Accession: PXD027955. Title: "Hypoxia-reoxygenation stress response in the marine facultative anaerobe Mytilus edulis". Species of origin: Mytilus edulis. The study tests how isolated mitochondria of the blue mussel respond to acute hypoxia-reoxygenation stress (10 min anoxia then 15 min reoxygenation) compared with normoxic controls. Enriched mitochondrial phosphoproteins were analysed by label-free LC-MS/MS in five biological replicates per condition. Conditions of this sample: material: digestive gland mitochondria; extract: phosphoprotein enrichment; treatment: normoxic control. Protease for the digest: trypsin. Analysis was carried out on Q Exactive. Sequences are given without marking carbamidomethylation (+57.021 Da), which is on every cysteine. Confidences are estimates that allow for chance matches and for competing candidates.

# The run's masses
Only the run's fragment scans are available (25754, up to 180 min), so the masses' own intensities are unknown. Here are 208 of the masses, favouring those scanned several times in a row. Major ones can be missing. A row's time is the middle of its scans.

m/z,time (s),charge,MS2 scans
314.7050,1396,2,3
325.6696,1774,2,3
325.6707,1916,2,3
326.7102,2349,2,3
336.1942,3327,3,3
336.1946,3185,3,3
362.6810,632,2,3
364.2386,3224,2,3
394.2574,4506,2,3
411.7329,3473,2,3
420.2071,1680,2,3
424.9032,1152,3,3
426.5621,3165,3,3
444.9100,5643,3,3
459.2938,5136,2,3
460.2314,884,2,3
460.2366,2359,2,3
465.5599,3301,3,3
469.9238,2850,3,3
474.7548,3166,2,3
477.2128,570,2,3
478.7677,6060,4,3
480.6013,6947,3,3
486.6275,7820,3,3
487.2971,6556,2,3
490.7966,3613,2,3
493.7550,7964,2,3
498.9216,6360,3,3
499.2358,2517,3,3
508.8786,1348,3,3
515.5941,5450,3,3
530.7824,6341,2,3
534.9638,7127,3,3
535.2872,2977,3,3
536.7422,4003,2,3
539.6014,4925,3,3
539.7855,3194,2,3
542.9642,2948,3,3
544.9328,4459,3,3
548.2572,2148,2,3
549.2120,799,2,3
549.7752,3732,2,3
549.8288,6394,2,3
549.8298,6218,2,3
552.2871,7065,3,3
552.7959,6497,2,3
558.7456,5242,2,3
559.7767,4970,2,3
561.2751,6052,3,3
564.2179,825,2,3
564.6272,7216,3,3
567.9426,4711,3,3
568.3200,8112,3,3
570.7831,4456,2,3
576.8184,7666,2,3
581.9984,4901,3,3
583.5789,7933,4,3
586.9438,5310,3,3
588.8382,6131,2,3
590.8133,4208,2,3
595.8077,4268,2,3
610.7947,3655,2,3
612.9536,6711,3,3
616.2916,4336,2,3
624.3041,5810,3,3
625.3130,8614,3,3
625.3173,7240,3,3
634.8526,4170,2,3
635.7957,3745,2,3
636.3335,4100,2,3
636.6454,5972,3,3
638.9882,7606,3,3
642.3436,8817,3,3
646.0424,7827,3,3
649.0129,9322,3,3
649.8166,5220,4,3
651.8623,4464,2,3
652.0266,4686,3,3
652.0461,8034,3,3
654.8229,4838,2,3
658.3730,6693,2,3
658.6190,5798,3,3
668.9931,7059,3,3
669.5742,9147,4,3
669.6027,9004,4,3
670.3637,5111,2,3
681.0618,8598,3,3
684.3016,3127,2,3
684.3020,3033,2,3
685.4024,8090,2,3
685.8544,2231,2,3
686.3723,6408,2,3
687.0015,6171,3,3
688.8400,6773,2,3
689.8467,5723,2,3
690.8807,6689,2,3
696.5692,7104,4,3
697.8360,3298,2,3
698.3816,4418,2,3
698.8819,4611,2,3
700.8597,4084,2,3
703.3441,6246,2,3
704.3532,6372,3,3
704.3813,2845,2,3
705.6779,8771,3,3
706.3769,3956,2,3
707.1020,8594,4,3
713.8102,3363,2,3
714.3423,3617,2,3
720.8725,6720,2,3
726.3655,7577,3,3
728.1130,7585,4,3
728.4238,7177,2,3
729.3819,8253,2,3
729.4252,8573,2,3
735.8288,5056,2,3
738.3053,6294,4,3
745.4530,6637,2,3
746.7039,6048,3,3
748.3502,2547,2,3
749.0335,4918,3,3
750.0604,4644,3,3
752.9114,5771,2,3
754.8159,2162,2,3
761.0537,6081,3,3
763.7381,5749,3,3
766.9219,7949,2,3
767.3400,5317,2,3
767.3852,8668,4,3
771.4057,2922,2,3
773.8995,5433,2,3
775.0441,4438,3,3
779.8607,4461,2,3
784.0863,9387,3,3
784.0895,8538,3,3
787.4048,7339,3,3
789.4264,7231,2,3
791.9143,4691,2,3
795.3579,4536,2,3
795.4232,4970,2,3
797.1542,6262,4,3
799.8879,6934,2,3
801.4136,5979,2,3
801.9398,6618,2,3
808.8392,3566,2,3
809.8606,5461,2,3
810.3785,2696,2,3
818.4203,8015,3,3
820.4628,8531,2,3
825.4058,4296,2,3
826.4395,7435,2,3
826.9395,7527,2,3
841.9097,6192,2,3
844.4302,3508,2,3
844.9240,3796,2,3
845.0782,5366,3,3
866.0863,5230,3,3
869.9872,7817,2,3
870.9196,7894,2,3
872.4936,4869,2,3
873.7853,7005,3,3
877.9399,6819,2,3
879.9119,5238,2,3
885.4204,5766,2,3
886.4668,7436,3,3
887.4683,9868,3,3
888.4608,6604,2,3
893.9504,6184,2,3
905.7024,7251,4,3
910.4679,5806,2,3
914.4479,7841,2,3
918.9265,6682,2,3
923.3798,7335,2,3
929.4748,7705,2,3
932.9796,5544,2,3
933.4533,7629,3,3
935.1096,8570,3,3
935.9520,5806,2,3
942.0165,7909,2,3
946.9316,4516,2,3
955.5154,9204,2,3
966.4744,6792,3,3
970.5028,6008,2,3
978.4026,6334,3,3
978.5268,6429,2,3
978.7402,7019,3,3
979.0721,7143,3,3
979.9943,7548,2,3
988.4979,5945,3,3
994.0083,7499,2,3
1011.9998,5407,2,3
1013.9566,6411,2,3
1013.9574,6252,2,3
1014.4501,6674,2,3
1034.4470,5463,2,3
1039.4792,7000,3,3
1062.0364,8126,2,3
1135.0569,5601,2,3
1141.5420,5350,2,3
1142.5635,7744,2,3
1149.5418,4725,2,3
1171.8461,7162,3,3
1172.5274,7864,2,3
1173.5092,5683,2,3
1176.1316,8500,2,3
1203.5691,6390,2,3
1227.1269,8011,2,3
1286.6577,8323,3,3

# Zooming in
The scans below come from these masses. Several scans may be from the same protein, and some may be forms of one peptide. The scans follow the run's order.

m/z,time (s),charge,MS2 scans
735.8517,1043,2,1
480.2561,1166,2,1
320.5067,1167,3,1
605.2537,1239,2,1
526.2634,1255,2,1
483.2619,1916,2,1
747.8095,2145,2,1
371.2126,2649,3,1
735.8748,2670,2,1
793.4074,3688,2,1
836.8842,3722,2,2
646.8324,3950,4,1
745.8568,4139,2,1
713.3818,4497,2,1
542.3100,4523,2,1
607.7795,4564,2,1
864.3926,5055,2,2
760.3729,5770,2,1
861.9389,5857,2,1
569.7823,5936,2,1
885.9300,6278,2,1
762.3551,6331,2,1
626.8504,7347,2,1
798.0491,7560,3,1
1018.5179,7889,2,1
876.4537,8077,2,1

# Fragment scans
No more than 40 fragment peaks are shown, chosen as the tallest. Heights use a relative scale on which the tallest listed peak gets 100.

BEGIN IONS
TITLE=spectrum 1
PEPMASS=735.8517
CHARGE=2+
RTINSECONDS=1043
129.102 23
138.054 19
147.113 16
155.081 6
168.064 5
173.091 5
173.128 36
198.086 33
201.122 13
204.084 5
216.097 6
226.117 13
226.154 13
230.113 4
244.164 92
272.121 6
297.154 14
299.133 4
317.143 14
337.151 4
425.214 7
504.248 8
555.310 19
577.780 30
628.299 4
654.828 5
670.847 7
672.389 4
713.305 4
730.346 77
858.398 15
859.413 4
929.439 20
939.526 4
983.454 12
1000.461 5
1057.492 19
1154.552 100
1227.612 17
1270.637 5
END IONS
Match: GSATPGAAQPESQNR (confidence 0.99)
Fragment assignments:
1154.552  y11
730.346  y6
198.086  b3-H2O
577.780  y11(2+)
929.439  y8
1057.492  y10
858.398  y7
317.143  b4
297.154  internal AQP
226.117  internal QP
983.454  y9-NH3
504.248  y4
425.214  internal PGAAQ
216.097  b3
155.081  internal PG
1000.461  y9
654.828  y13-H2O(2+)
173.091  internal AT
713.305  y6-NH3
299.133  b4-H2O
628.299  y12(2+)

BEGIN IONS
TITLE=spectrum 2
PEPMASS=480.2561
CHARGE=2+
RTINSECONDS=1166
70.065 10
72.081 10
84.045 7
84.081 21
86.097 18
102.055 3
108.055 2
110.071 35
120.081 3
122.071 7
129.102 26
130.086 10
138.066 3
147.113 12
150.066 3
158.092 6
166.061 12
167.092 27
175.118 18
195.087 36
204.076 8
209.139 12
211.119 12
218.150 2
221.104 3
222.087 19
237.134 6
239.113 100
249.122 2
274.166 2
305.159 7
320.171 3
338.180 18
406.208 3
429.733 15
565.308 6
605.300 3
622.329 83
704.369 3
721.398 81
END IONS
Match: THVGAATFR (confidence 0.99)
Fragment assignments:
239.113  b2
622.329  y6
721.398  y7
110.071  imm H
175.118  y1
338.180  b3
429.733  y8(2+)
209.139  internal HV-CO
211.119  a2
72.081  imm V
305.159  y2-NH3
565.308  y5
237.134  internal HV
158.092  y1-NH3
221.104  b2-H2O
406.208  y3-NH3
120.081  imm F
704.369  y7-NH3
605.300  y6-NH3
320.171  b3-H2O
249.122  internal TF

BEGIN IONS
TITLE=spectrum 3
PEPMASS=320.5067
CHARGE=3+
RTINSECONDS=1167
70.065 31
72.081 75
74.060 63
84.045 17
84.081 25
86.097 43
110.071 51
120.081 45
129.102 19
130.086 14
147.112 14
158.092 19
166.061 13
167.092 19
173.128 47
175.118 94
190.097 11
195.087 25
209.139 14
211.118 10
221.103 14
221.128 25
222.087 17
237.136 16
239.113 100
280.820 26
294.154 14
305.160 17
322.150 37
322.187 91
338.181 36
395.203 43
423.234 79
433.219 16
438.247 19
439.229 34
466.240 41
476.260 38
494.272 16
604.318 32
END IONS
The same neutral mass as scan 2, in a different charge state and at about the same time. Shared peaks include scan 2's b2, b3 and y1.
Match: THVGAATFR (confidence 0.99)
Fragment assignments:
239.113  b2
175.118  y1
322.187  y2
423.234  y3
72.081  imm V
74.060  a1
110.071  imm H
120.081  imm F
395.203  b4
466.240  b5
476.260  y4-H2O
338.181  b3
604.318  y6-H2O
158.092  y1-NH3
438.247  a5
305.160  y2-NH3
494.272  y4
237.136  internal HV
221.103  b2-H2O
294.154  internal HVG
209.139  internal HV-CO
211.118  a2

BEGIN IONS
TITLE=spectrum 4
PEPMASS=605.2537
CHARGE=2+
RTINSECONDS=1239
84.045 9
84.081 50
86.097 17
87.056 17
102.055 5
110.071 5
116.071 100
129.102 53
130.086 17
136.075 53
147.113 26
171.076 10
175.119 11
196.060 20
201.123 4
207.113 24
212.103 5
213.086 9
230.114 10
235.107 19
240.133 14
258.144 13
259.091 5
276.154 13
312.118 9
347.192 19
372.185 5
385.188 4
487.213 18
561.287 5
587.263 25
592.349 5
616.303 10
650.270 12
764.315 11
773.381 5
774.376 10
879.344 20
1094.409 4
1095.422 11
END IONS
Match: KENDYNDTNP (confidence 0.99)
Fragment assignments:
116.071  y1
136.075  imm Y
84.081  imm K-NH3
879.344  b7
487.213  b4
87.056  imm N
240.133  b2-H2O
258.144  b2
650.270  b5
764.315  b6
230.114  y2
213.086  y2-NH3
84.045  imm E-H2O
212.103  y2-H2O
372.185  b3
102.055  imm E

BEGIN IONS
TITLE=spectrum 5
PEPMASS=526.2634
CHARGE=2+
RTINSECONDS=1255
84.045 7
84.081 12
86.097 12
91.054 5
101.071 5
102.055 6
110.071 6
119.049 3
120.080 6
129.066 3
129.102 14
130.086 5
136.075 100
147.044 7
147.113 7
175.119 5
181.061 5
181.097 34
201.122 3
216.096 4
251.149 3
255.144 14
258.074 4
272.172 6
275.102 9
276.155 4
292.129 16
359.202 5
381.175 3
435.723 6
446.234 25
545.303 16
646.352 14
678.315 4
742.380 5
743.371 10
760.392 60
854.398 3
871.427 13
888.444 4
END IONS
Match: YQNTVSSPR (confidence 0.99)
Fragment assignments:
136.075  imm Y
760.392  y7
446.234  y4
545.303  y5
292.129  b2
646.352  y6
255.144  y2-NH3
871.427  y8-NH3
743.371  y7-NH3
275.102  b2-NH3
84.045  imm Q-NH3
272.172  y2
435.723  y8-H2O(2+)
359.202  y3
175.119  y1
742.380  y7-H2O
101.071  imm Q
216.096  internal NT
888.444  y8
201.122  internal TV

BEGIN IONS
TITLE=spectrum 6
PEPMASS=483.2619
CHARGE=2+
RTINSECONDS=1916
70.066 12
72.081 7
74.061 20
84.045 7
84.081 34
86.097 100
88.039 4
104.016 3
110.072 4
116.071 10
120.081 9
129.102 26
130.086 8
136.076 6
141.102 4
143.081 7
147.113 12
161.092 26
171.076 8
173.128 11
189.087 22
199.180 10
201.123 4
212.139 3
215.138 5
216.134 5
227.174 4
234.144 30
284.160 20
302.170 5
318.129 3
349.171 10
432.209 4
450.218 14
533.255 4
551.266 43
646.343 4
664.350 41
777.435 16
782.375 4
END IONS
Match: TSIITTDSK (confidence 0.99)
Fragment assignments:
86.097  imm L/I
551.266  y5
664.350  y6
84.081  imm K-NH3
234.144  y2
129.102  y1-H2O
161.092  a2
189.087  b2
74.061  a1
284.160  b3-H2O
777.435  y7
450.218  y4
147.113  y1
173.128  internal SI-CO
349.171  y3
199.180  internal II-CO
130.086  y1-NH3
171.076  b2-H2O
215.138  internal IT
216.134  y2-H2O
302.170  b3
432.209  y4-H2O
646.343  y6-H2O
88.039  imm D
201.123  internal SI
227.174  internal II
533.255  y5-H2O
318.129  internal TTD

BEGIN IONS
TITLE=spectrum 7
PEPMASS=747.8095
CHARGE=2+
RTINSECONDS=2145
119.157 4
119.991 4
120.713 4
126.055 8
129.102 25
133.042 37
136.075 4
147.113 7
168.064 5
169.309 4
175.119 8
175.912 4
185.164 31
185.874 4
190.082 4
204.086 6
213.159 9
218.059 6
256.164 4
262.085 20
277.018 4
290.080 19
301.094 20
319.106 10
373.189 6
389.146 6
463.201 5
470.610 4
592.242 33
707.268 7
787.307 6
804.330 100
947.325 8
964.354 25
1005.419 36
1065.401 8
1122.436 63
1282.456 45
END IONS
Match: VLCGTCPDEQCR (confidence 0.99)
Fragment assignments:
804.330  y6
1122.436  y9
1282.456  y10
133.042  imm C(cam)
592.242  y4
185.164  a2
964.354  y7
262.085  internal TC
301.094  internal CGT-H2O
319.106  internal CGT
213.159  b2
1065.401  y8
175.119  y1
947.325  y7-NH3
707.268  y5
373.189  b3
218.059  internal CG
787.307  y6-NH3
463.201  y3

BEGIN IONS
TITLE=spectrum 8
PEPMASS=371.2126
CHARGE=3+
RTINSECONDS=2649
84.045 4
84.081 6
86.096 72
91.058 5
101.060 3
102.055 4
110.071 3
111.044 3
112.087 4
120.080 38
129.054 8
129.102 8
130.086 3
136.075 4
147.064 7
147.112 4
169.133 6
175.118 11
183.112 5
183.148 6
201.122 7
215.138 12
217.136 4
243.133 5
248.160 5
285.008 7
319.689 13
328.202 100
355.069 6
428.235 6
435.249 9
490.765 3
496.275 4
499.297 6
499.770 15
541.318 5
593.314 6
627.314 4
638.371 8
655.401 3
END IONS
Match: IEVDPINRR (confidence 0.99)
Fragment assignments:
328.202  y5(2+)
86.096  imm L/I
499.770  y8(2+)
319.689  y5-NH3(2+)
215.138  a2
175.118  y1
435.249  y7(2+)
638.371  y5-NH3
428.235  y3-NH3
541.318  y4-NH3
243.133  b2
112.087  imm R-NH3
102.055  imm E
84.045  imm E-H2O
490.765  y8-H2O(2+)
655.401  y5

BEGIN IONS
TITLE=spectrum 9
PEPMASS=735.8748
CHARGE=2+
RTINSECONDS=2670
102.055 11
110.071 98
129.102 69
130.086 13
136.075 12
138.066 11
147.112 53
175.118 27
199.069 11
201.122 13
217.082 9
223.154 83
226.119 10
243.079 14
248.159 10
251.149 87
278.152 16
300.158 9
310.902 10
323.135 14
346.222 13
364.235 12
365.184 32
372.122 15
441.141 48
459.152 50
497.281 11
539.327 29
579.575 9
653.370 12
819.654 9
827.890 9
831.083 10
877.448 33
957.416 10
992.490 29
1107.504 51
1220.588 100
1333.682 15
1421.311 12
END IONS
Match: HLIDDSHNPGPIR (confidence 0.99)
Fragment assignments:
1220.588  y11
110.071  imm H
251.149  b2
223.154  a2
1107.504  y10
877.448  y8
539.327  y5
992.490  y9
175.118  y1
1333.682  y12
346.222  b3-H2O
653.370  y6
364.235  b3

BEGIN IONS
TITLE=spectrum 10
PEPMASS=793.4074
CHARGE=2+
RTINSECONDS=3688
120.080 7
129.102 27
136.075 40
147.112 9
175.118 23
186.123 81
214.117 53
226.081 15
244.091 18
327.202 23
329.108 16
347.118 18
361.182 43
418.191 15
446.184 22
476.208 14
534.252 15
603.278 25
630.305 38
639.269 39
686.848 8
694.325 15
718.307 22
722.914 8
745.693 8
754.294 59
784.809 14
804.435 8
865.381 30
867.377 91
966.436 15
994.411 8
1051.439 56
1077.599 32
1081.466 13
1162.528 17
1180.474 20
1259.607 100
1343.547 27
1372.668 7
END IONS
Match: NVLPDQDTLDAEKK (confidence 0.90)
Fragment assignments:
1259.607  y11
186.123  a2
214.117  b2
630.305  y11(2+)
129.102  y1-H2O
327.202  b3
147.112  y1
804.435  y7
686.848  y12(2+)
Further peaks fit a co-eluting peptide: QDYEGEFDNQGER (2+), giving y1 175.118, b2 244.091, y3 361.182, y5 603.278, y6 718.307, y7 865.381, y8 994.411, y9 1051.439, y10 1180.474, y11 1343.547

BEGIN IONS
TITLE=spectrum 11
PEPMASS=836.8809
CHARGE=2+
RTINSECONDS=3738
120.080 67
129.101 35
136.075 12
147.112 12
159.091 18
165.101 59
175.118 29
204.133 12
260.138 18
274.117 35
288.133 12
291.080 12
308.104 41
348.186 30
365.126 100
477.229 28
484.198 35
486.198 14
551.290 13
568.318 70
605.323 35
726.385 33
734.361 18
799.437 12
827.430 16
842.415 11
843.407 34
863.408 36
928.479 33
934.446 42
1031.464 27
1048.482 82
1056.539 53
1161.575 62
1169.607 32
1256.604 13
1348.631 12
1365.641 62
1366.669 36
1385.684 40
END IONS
Match: FCGFLNAEEKEGSGK (confidence 0.99)
Fragment assignments:
365.126  b3
1048.482  y10
120.080  imm F
1365.641  y13
1161.575  y11
934.446  y9
308.104  b2
863.408  y8
605.323  y6
129.101  y1-H2O
348.186  y4
477.229  y5
1031.464  y10-NH3
734.361  y7
1348.631  y13-NH3
147.112  y1
204.133  y2
Further peaks fit a co-eluting peptide: TWSEIQTTGTPPAQR (2+), giving y1 175.118, b2 288.133, y5 568.318, y7 726.385, y8 827.430, y9 928.479, y10 1056.539

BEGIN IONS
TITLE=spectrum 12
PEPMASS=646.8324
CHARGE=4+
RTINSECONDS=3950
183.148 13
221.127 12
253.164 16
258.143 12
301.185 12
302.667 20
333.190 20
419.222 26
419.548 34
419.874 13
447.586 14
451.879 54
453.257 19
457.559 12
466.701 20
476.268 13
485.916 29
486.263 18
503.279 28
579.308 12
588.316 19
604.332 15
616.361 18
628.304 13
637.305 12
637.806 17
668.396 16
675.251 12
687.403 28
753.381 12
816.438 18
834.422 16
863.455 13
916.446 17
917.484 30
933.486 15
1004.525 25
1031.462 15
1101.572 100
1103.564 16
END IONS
Match: LRHS(ph)QTEVKNPLPSTEAINLEK (confidence 0.90); LRHSQT(ph)EVKNPLPSTEAINLEK (confidence 0.05)
Positional isomers that this scan does not fully resolve.
Fragment assignments, taking the likeliest candidate:
1101.572  y10
917.484  y8
503.279  y4
687.403  y6
1004.525  y9
302.667  b5-H3PO4(2+)
466.701  b7(2+)
588.316  b10-H3PO4(2+)
616.361  y5
486.263  y4-NH3
816.438  y7
637.806  b10(2+) iso1
834.422  b14(2+)
253.164  b2-NH3
1031.462  b8
933.486  b8-H3PO4
604.332  b5-H3PO4
628.304  b10-H2O(2+)
476.268  b4-H3PO4
258.143  y2-H2O
457.559  b11(3+)
637.305  b10(2+)

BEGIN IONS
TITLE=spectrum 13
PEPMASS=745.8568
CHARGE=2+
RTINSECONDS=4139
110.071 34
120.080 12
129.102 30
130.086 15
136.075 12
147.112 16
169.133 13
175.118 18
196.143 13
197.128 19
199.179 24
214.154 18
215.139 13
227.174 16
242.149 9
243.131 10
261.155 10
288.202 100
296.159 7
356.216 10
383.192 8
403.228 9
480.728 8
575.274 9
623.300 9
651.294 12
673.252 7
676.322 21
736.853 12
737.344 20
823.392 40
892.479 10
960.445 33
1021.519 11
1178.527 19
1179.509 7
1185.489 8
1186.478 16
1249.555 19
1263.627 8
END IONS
Match: QLASMHFTGDDIR (confidence 0.99)
Fragment assignments:
288.202  y2
823.392  y7
110.071  imm H
960.445  y8
676.322  y6
737.344  p-NH3(2+)
1178.527  y10
1249.555  y11
214.154  a2
175.118  y1
1186.478  b11-NH3
120.080  imm F
736.853  p-H2O(2+)
651.294  b6-NH3
403.228  y3
242.149  b2
575.274  y5
480.728  y8(2+)
1185.489  b11-H2O
383.192  b4-NH3
296.159  b3-NH3

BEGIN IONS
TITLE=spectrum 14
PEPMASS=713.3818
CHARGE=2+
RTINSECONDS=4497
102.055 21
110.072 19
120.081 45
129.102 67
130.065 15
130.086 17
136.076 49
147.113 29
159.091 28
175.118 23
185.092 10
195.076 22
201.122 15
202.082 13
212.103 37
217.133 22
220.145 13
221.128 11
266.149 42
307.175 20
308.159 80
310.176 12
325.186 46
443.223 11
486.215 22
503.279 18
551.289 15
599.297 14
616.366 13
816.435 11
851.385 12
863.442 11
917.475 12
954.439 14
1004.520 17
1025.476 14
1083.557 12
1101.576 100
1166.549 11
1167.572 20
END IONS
Relative to scan 12, the neutral mass is about 1158.55 Da lighter. Shared peaks include that scan's y4, y5, y7, y9 and y10.
Match: NPLPSTEAINLEK (confidence 0.99)
Fragment assignments:
1101.576  y10
308.159  b3-NH3
129.102  y1-H2O
325.186  b3
212.103  b2
147.113  y1
195.076  b2-NH3
486.215  internal PSTEA
102.055  imm E
307.175  b3-H2O
503.279  y4
130.086  y1-NH3
1004.520  y9
551.289  y10(2+)
616.366  y5
1083.557  y10-H2O
816.435  y7
185.092  internal PS

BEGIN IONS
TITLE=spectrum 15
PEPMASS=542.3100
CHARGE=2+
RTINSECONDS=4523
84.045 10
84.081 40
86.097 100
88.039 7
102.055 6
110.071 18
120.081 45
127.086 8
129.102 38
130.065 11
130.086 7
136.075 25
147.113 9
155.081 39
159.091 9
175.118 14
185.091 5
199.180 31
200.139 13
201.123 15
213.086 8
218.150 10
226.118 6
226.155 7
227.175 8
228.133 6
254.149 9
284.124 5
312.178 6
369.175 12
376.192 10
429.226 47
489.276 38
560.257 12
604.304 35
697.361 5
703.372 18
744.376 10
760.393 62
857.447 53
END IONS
Match: ILPGVDLSNR (confidence 0.99)
Fragment assignments:
86.097  imm L/I
760.393  y7
857.447  y8
429.226  y8(2+)
155.081  internal PG
489.276  y4
604.304  y5
199.180  a2
703.372  y6
201.123  internal LS
175.118  y1
369.175  internal PGVD
376.192  y3
254.149  internal PGV
127.086  internal PG-CO
227.175  b2
88.039  imm D

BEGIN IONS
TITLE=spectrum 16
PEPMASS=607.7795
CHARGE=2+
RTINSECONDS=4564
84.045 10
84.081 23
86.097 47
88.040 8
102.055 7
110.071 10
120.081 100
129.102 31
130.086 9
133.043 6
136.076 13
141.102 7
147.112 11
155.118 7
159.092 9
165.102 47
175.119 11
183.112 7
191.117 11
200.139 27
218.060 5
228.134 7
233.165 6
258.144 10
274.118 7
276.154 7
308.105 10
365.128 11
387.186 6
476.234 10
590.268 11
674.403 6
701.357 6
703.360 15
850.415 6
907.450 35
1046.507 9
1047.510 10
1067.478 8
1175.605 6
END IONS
Against scan 11, the neutral mass is about 458.20 Da lighter. Shared peaks include that scan's b2, b3 and y1. Shifted by that mass: that scan's y7 to 276.154 (y2 here), y9 to 476.234 (y4 here), y10 to 590.268 (y5 here), y11 to 703.360 (y6 here), y13 to 907.450 (y8 here).
Match: FCGFLNAEEK (confidence 0.99)
Fragment assignments:
120.081  imm F
86.097  imm L/I
907.450  y8
129.102  y1-H2O
200.139  internal LN-CO
84.081  imm K-NH3
703.360  y6
147.112  y1
590.268  y5
365.128  b3
84.045  imm E-H2O
308.105  b2
258.144  y2-H2O
476.234  y4
130.086  y1-NH3
1067.478  y9
276.154  y2
102.055  imm E
228.134  internal LN
387.186  y3-H2O
850.415  y7
133.043  imm C(cam)
218.060  internal CG

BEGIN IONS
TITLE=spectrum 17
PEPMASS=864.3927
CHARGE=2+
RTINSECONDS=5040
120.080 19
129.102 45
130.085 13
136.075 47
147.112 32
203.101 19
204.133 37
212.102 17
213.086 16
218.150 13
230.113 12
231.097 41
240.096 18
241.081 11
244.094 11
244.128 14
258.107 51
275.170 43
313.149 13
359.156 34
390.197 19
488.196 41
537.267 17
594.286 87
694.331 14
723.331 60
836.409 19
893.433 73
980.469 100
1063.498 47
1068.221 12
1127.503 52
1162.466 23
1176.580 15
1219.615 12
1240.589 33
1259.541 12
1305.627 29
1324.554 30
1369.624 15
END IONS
Match: TEQELM(ox)SGIEGFDAGK (confidence 0.99)
Fragment assignments:
980.469  y10
594.286  y6
893.433  y9
723.331  y7
1127.503  y11
258.107  internal EQ
1063.498  y11-CH4SO
129.102  y1-H2O
275.170  y3
231.097  b2
488.196  b4
204.133  y2
359.156  b3
1240.589  y12
147.112  y1
1305.627  y13-CH4SO
203.101  a2
390.197  y4
120.080  imm F
836.409  y8
240.096  internal EQ-H2O
537.267  y5
213.086  b2-H2O
1176.580  y12-CH4SO
1369.624  y13
130.085  y1-NH3
230.113  internal EQ-CO
244.094  internal DAG

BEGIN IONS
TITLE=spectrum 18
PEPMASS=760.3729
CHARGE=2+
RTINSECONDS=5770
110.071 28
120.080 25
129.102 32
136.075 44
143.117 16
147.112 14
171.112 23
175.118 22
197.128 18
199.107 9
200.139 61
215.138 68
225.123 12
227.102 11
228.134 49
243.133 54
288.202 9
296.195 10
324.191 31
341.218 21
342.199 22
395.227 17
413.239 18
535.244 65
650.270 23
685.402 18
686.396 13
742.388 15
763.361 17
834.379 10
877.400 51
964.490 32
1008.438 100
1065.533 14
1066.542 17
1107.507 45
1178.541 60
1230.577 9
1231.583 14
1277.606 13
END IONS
Match: ELVAVMNLDGSSER (confidence 0.99)
Fragment assignments:
1008.438  y9
215.138  a2
535.244  y5
200.139  internal NL-CO
1178.541  y11
243.133  b2
877.400  y8
228.134  internal NL
1107.507  y10
324.191  b3-H2O
650.270  y6
171.112  internal VA
175.118  y1
342.199  b3
413.239  b4
395.227  b4-H2O
763.361  y7
143.117  internal VA-CO
1277.606  y12
225.123  b2-H2O

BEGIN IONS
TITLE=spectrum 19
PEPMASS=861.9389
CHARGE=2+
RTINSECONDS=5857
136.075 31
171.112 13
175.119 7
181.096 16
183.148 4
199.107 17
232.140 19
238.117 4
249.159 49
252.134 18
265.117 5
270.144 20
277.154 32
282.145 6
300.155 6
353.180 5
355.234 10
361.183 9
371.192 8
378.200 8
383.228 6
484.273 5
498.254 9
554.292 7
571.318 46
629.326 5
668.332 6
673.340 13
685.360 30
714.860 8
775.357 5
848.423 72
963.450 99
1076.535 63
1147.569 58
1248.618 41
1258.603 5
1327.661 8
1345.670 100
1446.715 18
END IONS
Match: LYTPTAIDYNPIEGR (confidence 0.99)
Fragment assignments:
1345.670  y12
963.450  y8
848.423  y7
1076.535  y9
1147.569  y10
249.159  a2
571.318  y5
1248.618  y11
277.154  b2
136.075  imm Y
685.360  y6
270.144  internal PTA
232.140  y2
1446.715  y13
252.134  internal PTA-H2O
199.107  internal TP
181.096  internal TP-H2O
171.112  internal TP-CO
673.340  y12(2+)
361.183  y3
498.254  internal PTAID
714.860  y13-H2O(2+)
378.200  b3
371.192  internal TPTA
1327.661  y12-H2O
554.292  y5-NH3
175.119  y1
282.145  internal TPT-H2O
383.228  internal PTAI
668.332  y6-NH3
300.155  internal TPT
265.117  internal YT
629.326  b6-H2O

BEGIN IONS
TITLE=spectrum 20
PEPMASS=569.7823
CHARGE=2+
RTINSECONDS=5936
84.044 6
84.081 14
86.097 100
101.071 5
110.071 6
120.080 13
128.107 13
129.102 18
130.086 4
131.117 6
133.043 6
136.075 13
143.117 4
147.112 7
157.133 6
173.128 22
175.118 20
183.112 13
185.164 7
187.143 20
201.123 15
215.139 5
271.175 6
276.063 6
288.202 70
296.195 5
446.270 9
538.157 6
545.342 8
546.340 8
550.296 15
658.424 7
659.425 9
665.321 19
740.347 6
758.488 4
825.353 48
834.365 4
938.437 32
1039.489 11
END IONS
Match: VTLCDFDIR (confidence 0.98)
Fragment assignments:
86.097  imm L/I
288.202  y2
825.353  y6
938.437  y7
173.128  a2
187.143  internal TL-CO
175.118  y1
665.321  y5
201.123  b2
550.296  y4
120.080  imm F
183.112  b2-H2O
1039.489  y8
538.157  internal CDFD
133.043  imm C(cam)
276.063  internal CD
271.175  y2-NH3
296.195  b3-H2O
215.139  internal TL

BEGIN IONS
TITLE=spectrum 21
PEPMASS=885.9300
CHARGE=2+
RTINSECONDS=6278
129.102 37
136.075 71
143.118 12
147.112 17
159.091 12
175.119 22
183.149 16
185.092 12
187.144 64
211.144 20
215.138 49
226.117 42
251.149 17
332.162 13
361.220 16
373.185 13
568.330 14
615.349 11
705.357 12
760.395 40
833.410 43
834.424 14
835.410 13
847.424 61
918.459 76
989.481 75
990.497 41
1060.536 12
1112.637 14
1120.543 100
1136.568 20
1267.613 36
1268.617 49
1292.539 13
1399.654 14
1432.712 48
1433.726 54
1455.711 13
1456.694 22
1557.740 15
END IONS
Match: TITSTFMAASGLNDVSR (confidence 0.90)
Fragment assignments:
1120.543  y11
918.459  y9
187.144  a2
847.424  y8
1268.617  y12 iso1
215.138  b2
760.395  y7
1267.613  y12
175.119  y1
361.220  y3
835.410  y16(2+)
1455.711  y14

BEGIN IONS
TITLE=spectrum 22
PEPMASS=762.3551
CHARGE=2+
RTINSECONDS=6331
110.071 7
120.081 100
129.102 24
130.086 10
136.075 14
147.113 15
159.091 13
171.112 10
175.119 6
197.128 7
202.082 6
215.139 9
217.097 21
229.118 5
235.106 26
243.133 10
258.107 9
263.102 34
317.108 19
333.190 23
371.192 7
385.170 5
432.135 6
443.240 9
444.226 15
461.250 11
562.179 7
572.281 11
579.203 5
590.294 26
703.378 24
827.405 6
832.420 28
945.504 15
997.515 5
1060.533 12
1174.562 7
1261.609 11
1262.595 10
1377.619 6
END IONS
Match: FDSNDLEIEQWK (confidence 0.99)
Fragment assignments:
120.081  imm F
263.102  b2
832.420  y6
235.106  a2
590.294  y4
129.102  y1-H2O
703.378  y5
333.190  y2
317.108  internal DSN
444.226  y3-NH3
147.113  y1
945.504  y7
159.091  imm W
1060.533  y8
572.281  y4-H2O
461.250  y3
1261.609  y10
243.133  internal LE
130.086  y1-NH3
443.240  y3-H2O
215.139  internal LE-CO
258.107  internal EQ
371.192  internal IEQ
562.179  b5-NH3
1174.562  y9
202.082  internal SN
432.135  internal DSND
229.118  internal DL
579.203  b5

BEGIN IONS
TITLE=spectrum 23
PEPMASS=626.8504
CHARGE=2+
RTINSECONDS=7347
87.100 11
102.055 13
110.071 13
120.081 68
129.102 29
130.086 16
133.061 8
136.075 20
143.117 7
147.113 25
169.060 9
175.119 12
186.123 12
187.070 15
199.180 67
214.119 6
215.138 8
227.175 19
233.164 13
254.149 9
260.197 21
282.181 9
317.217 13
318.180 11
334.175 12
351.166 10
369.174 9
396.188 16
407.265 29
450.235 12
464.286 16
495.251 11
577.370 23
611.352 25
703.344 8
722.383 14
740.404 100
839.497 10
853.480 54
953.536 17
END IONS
Match: EGLNVYGIFLK (confidence 0.99)
Fragment assignments:
120.081  imm F
407.265  y3
129.102  y1-H2O
147.113  y1
577.370  y5
260.197  y2
136.075  imm Y
953.536  y8
130.086  y1-NH3
396.188  b4-H2O
187.070  b2
102.055  a1
334.175  internal YGI
318.180  internal GIF
495.251  b5-H2O
839.497  y7
169.060  b2-H2O

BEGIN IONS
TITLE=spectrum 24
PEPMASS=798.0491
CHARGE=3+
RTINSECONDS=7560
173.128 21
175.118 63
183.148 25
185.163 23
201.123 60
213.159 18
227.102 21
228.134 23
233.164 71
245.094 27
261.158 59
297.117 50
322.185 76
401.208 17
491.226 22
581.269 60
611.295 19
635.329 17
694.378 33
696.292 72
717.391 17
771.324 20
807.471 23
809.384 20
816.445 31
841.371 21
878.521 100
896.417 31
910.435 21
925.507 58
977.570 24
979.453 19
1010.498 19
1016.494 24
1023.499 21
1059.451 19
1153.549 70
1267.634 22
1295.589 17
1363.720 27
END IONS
Match: LFYADTGNNQIGSLSLDGSDFR isolated at M+2 (confidence 0.80)
Fragment assignments:
322.185  y2
696.292  y6
233.164  a2
1153.549  y11
175.118  y1
581.269  y5
261.158  b2
896.417  y8
809.384  y7

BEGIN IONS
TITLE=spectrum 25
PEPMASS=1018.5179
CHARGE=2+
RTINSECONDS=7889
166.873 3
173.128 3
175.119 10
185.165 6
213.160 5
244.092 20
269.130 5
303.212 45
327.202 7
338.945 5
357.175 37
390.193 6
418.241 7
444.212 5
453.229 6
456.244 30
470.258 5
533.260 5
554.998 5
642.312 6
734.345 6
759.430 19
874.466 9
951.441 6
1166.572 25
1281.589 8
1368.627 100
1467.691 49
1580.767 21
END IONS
Match: VLNELVSDYEDLLDDKR (confidence 0.99)
Fragment assignments:
1368.627  y11
1467.691  y12
303.212  y2
357.175  internal LNE
456.244  b4
1166.572  y9
1580.767  y13
244.092  internal NE
759.430  y6
175.119  y1
874.466  y7
1281.589  y10
327.202  b3
418.241  y3
185.165  a2
734.345  y12(2+)
470.258  internal LNEL
533.260  y4
213.160  b2

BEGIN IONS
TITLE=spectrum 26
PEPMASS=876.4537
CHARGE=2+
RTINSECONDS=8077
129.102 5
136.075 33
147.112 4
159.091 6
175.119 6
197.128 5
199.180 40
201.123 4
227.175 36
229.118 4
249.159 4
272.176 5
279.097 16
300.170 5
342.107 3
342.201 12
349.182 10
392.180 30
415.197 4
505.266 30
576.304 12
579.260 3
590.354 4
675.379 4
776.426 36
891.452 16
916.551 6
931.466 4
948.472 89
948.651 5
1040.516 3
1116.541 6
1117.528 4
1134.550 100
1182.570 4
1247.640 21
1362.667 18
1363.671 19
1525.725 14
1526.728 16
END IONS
Match: LLYDIWGDTVNISSR (confidence 0.99)
Fragment assignments:
1134.550  y10
948.472  y9
199.180  a2
227.175  b2
776.426  y7
136.075  imm Y
505.266  b4
392.180  internal LYD
1247.640  y11
1363.671  y12 iso1
1362.667  y12
891.452  y8
279.097  internal YD
1526.728  y13 iso1
1525.725  y13
576.304  y5
349.182  y3
175.119  y1
159.091  imm W
1116.541  y10-H2O
300.170  internal IW
272.176  internal IW-CO
1117.528  y10-NH3
201.123  internal TV
415.197  internal DIW
229.118  internal DI
675.379  y6

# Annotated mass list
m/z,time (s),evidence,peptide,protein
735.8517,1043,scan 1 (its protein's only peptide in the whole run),GSATPGAAQPESQNR,MYCBP-associated protein (A0A8S3UXJ0) (rests on one peptide)
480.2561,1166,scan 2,THVGAATFR,LRP5_6 (A0A8S3TL55)
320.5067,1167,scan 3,THVGAATFR,LRP5_6 (A0A8S3TL55)
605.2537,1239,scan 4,KENDYNDTNP,inx
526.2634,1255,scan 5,YQNTVSSPR,Adenylate cyclase type 9 (A0A8S3RER8)
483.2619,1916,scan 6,TSIITTDSK,LRP5_6 (A0A8S3TL55)
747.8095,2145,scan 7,VLCGTCPDEQCR,ubiquitinyl hydrolase 1 (A0A8S3USM6)
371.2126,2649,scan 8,IEVDPINRR,LRP5_6 (A0A8S3TL55)
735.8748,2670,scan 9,HLIDDSHNPGPIR,ECE (A0A8S3QAV0)
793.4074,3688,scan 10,NVLPDQDTLDAEKK,Thymosin beta (A0A8S3RLW7)
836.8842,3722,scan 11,FCGFLNAEEKEGSGK,Pleckstrin homology domain-containing family A member 1 (A0A8S3PTU4)
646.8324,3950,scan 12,LRHS(ph)QTEVKNPLPSTEAINLEK (site uncertain),Thymosin beta (A0A8S3RLW7)
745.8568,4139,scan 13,QLASMHFTGDDIR,LRP5_6 (A0A8S3TL55)
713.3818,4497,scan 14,NPLPSTEAINLEK,Thymosin beta (A0A8S3RLW7)
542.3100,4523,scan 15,ILPGVDLSNR,ECE (A0A8S3QAV0)
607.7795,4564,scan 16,FCGFLNAEEK,Pleckstrin homology domain-containing family A member 1 (A0A8S3PTU4)
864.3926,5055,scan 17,TEQELM(ox)SGIEGFDAGK,Thymosin beta (A0A8S3RLW7)
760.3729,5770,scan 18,ELVAVMNLDGSSER,LRP5_6 (A0A8S3TL55)
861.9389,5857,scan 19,LYTPTAIDYNPIEGR,LRP5_6 (A0A8S3TL55)
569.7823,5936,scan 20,VTLCDFDIR,inx
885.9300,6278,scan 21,TITSTFMAASGLNDVSR,Adenylate cyclase type 9 (A0A8S3RER8)
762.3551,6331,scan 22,FDSNDLEIEQWK,Adenylate cyclase type 9 (A0A8S3RER8)
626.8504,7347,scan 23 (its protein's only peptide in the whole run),EGLNVYGIFLK,Choline transporter-like protein (A0A8S3R238) (rests on one peptide)
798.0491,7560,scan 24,LFYADTGNNQIGSLSLDGSDFR isolated at M+2 (uncertain),"LRP5_6 (A0A8S3TL55), if the peptide is right"
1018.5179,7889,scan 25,VLNELVSDYEDLLDDKR,Adenylate cyclase type 9 (A0A8S3RER8)
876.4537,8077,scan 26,LLYDIWGDTVNISSR,Adenylate cyclase type 9 (A0A8S3RER8)

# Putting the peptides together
- Scans 2, 3, 6, 8, 13, 18 and 19: 6 peptides of LRP5_6 (MEDL_45091, A0A8S3TL55). These scans cover residues 298-312, 322-334, 348-356, 463-471, 614-622 and 710-723 of its 869 residues. Scan 24 may belong here too.
- Scans 4 and 20: 2 peptides of Innexin (inx, A0A8S3PTP2). These scans cover residues 259-267 and 392-401 of its 401 residues.
- Scans 5, 21, 22, 25 and 26: 5 peptides of Adenylate cyclase type 9 (MEDL_18127, A0A8S3RER8). These scans cover residues 55-66, 684-692, 965-981, 990-1006 and 1063-1077 of its 1132 residues.
- Scans 9 and 15: 2 peptides of ECE (MEDL_6329, A0A8S3QAV0). These scans cover residues 540-549 and 572-584 of its 616 residues.
- Scans 10, 12, 14 and 17: 4 peptides of Thymosin beta (MEDL_22125, A0A8S3RLW7). These scans cover residues 48-63, 140-161 and 187-200 of its 232 residues.
- Scans 11 and 16: 2 peptides of Pleckstrin homology domain-containing family A member 1 (MEDL_1645, A0A8S3PTU4). These scans cover residues 10-24 of its 335 residues.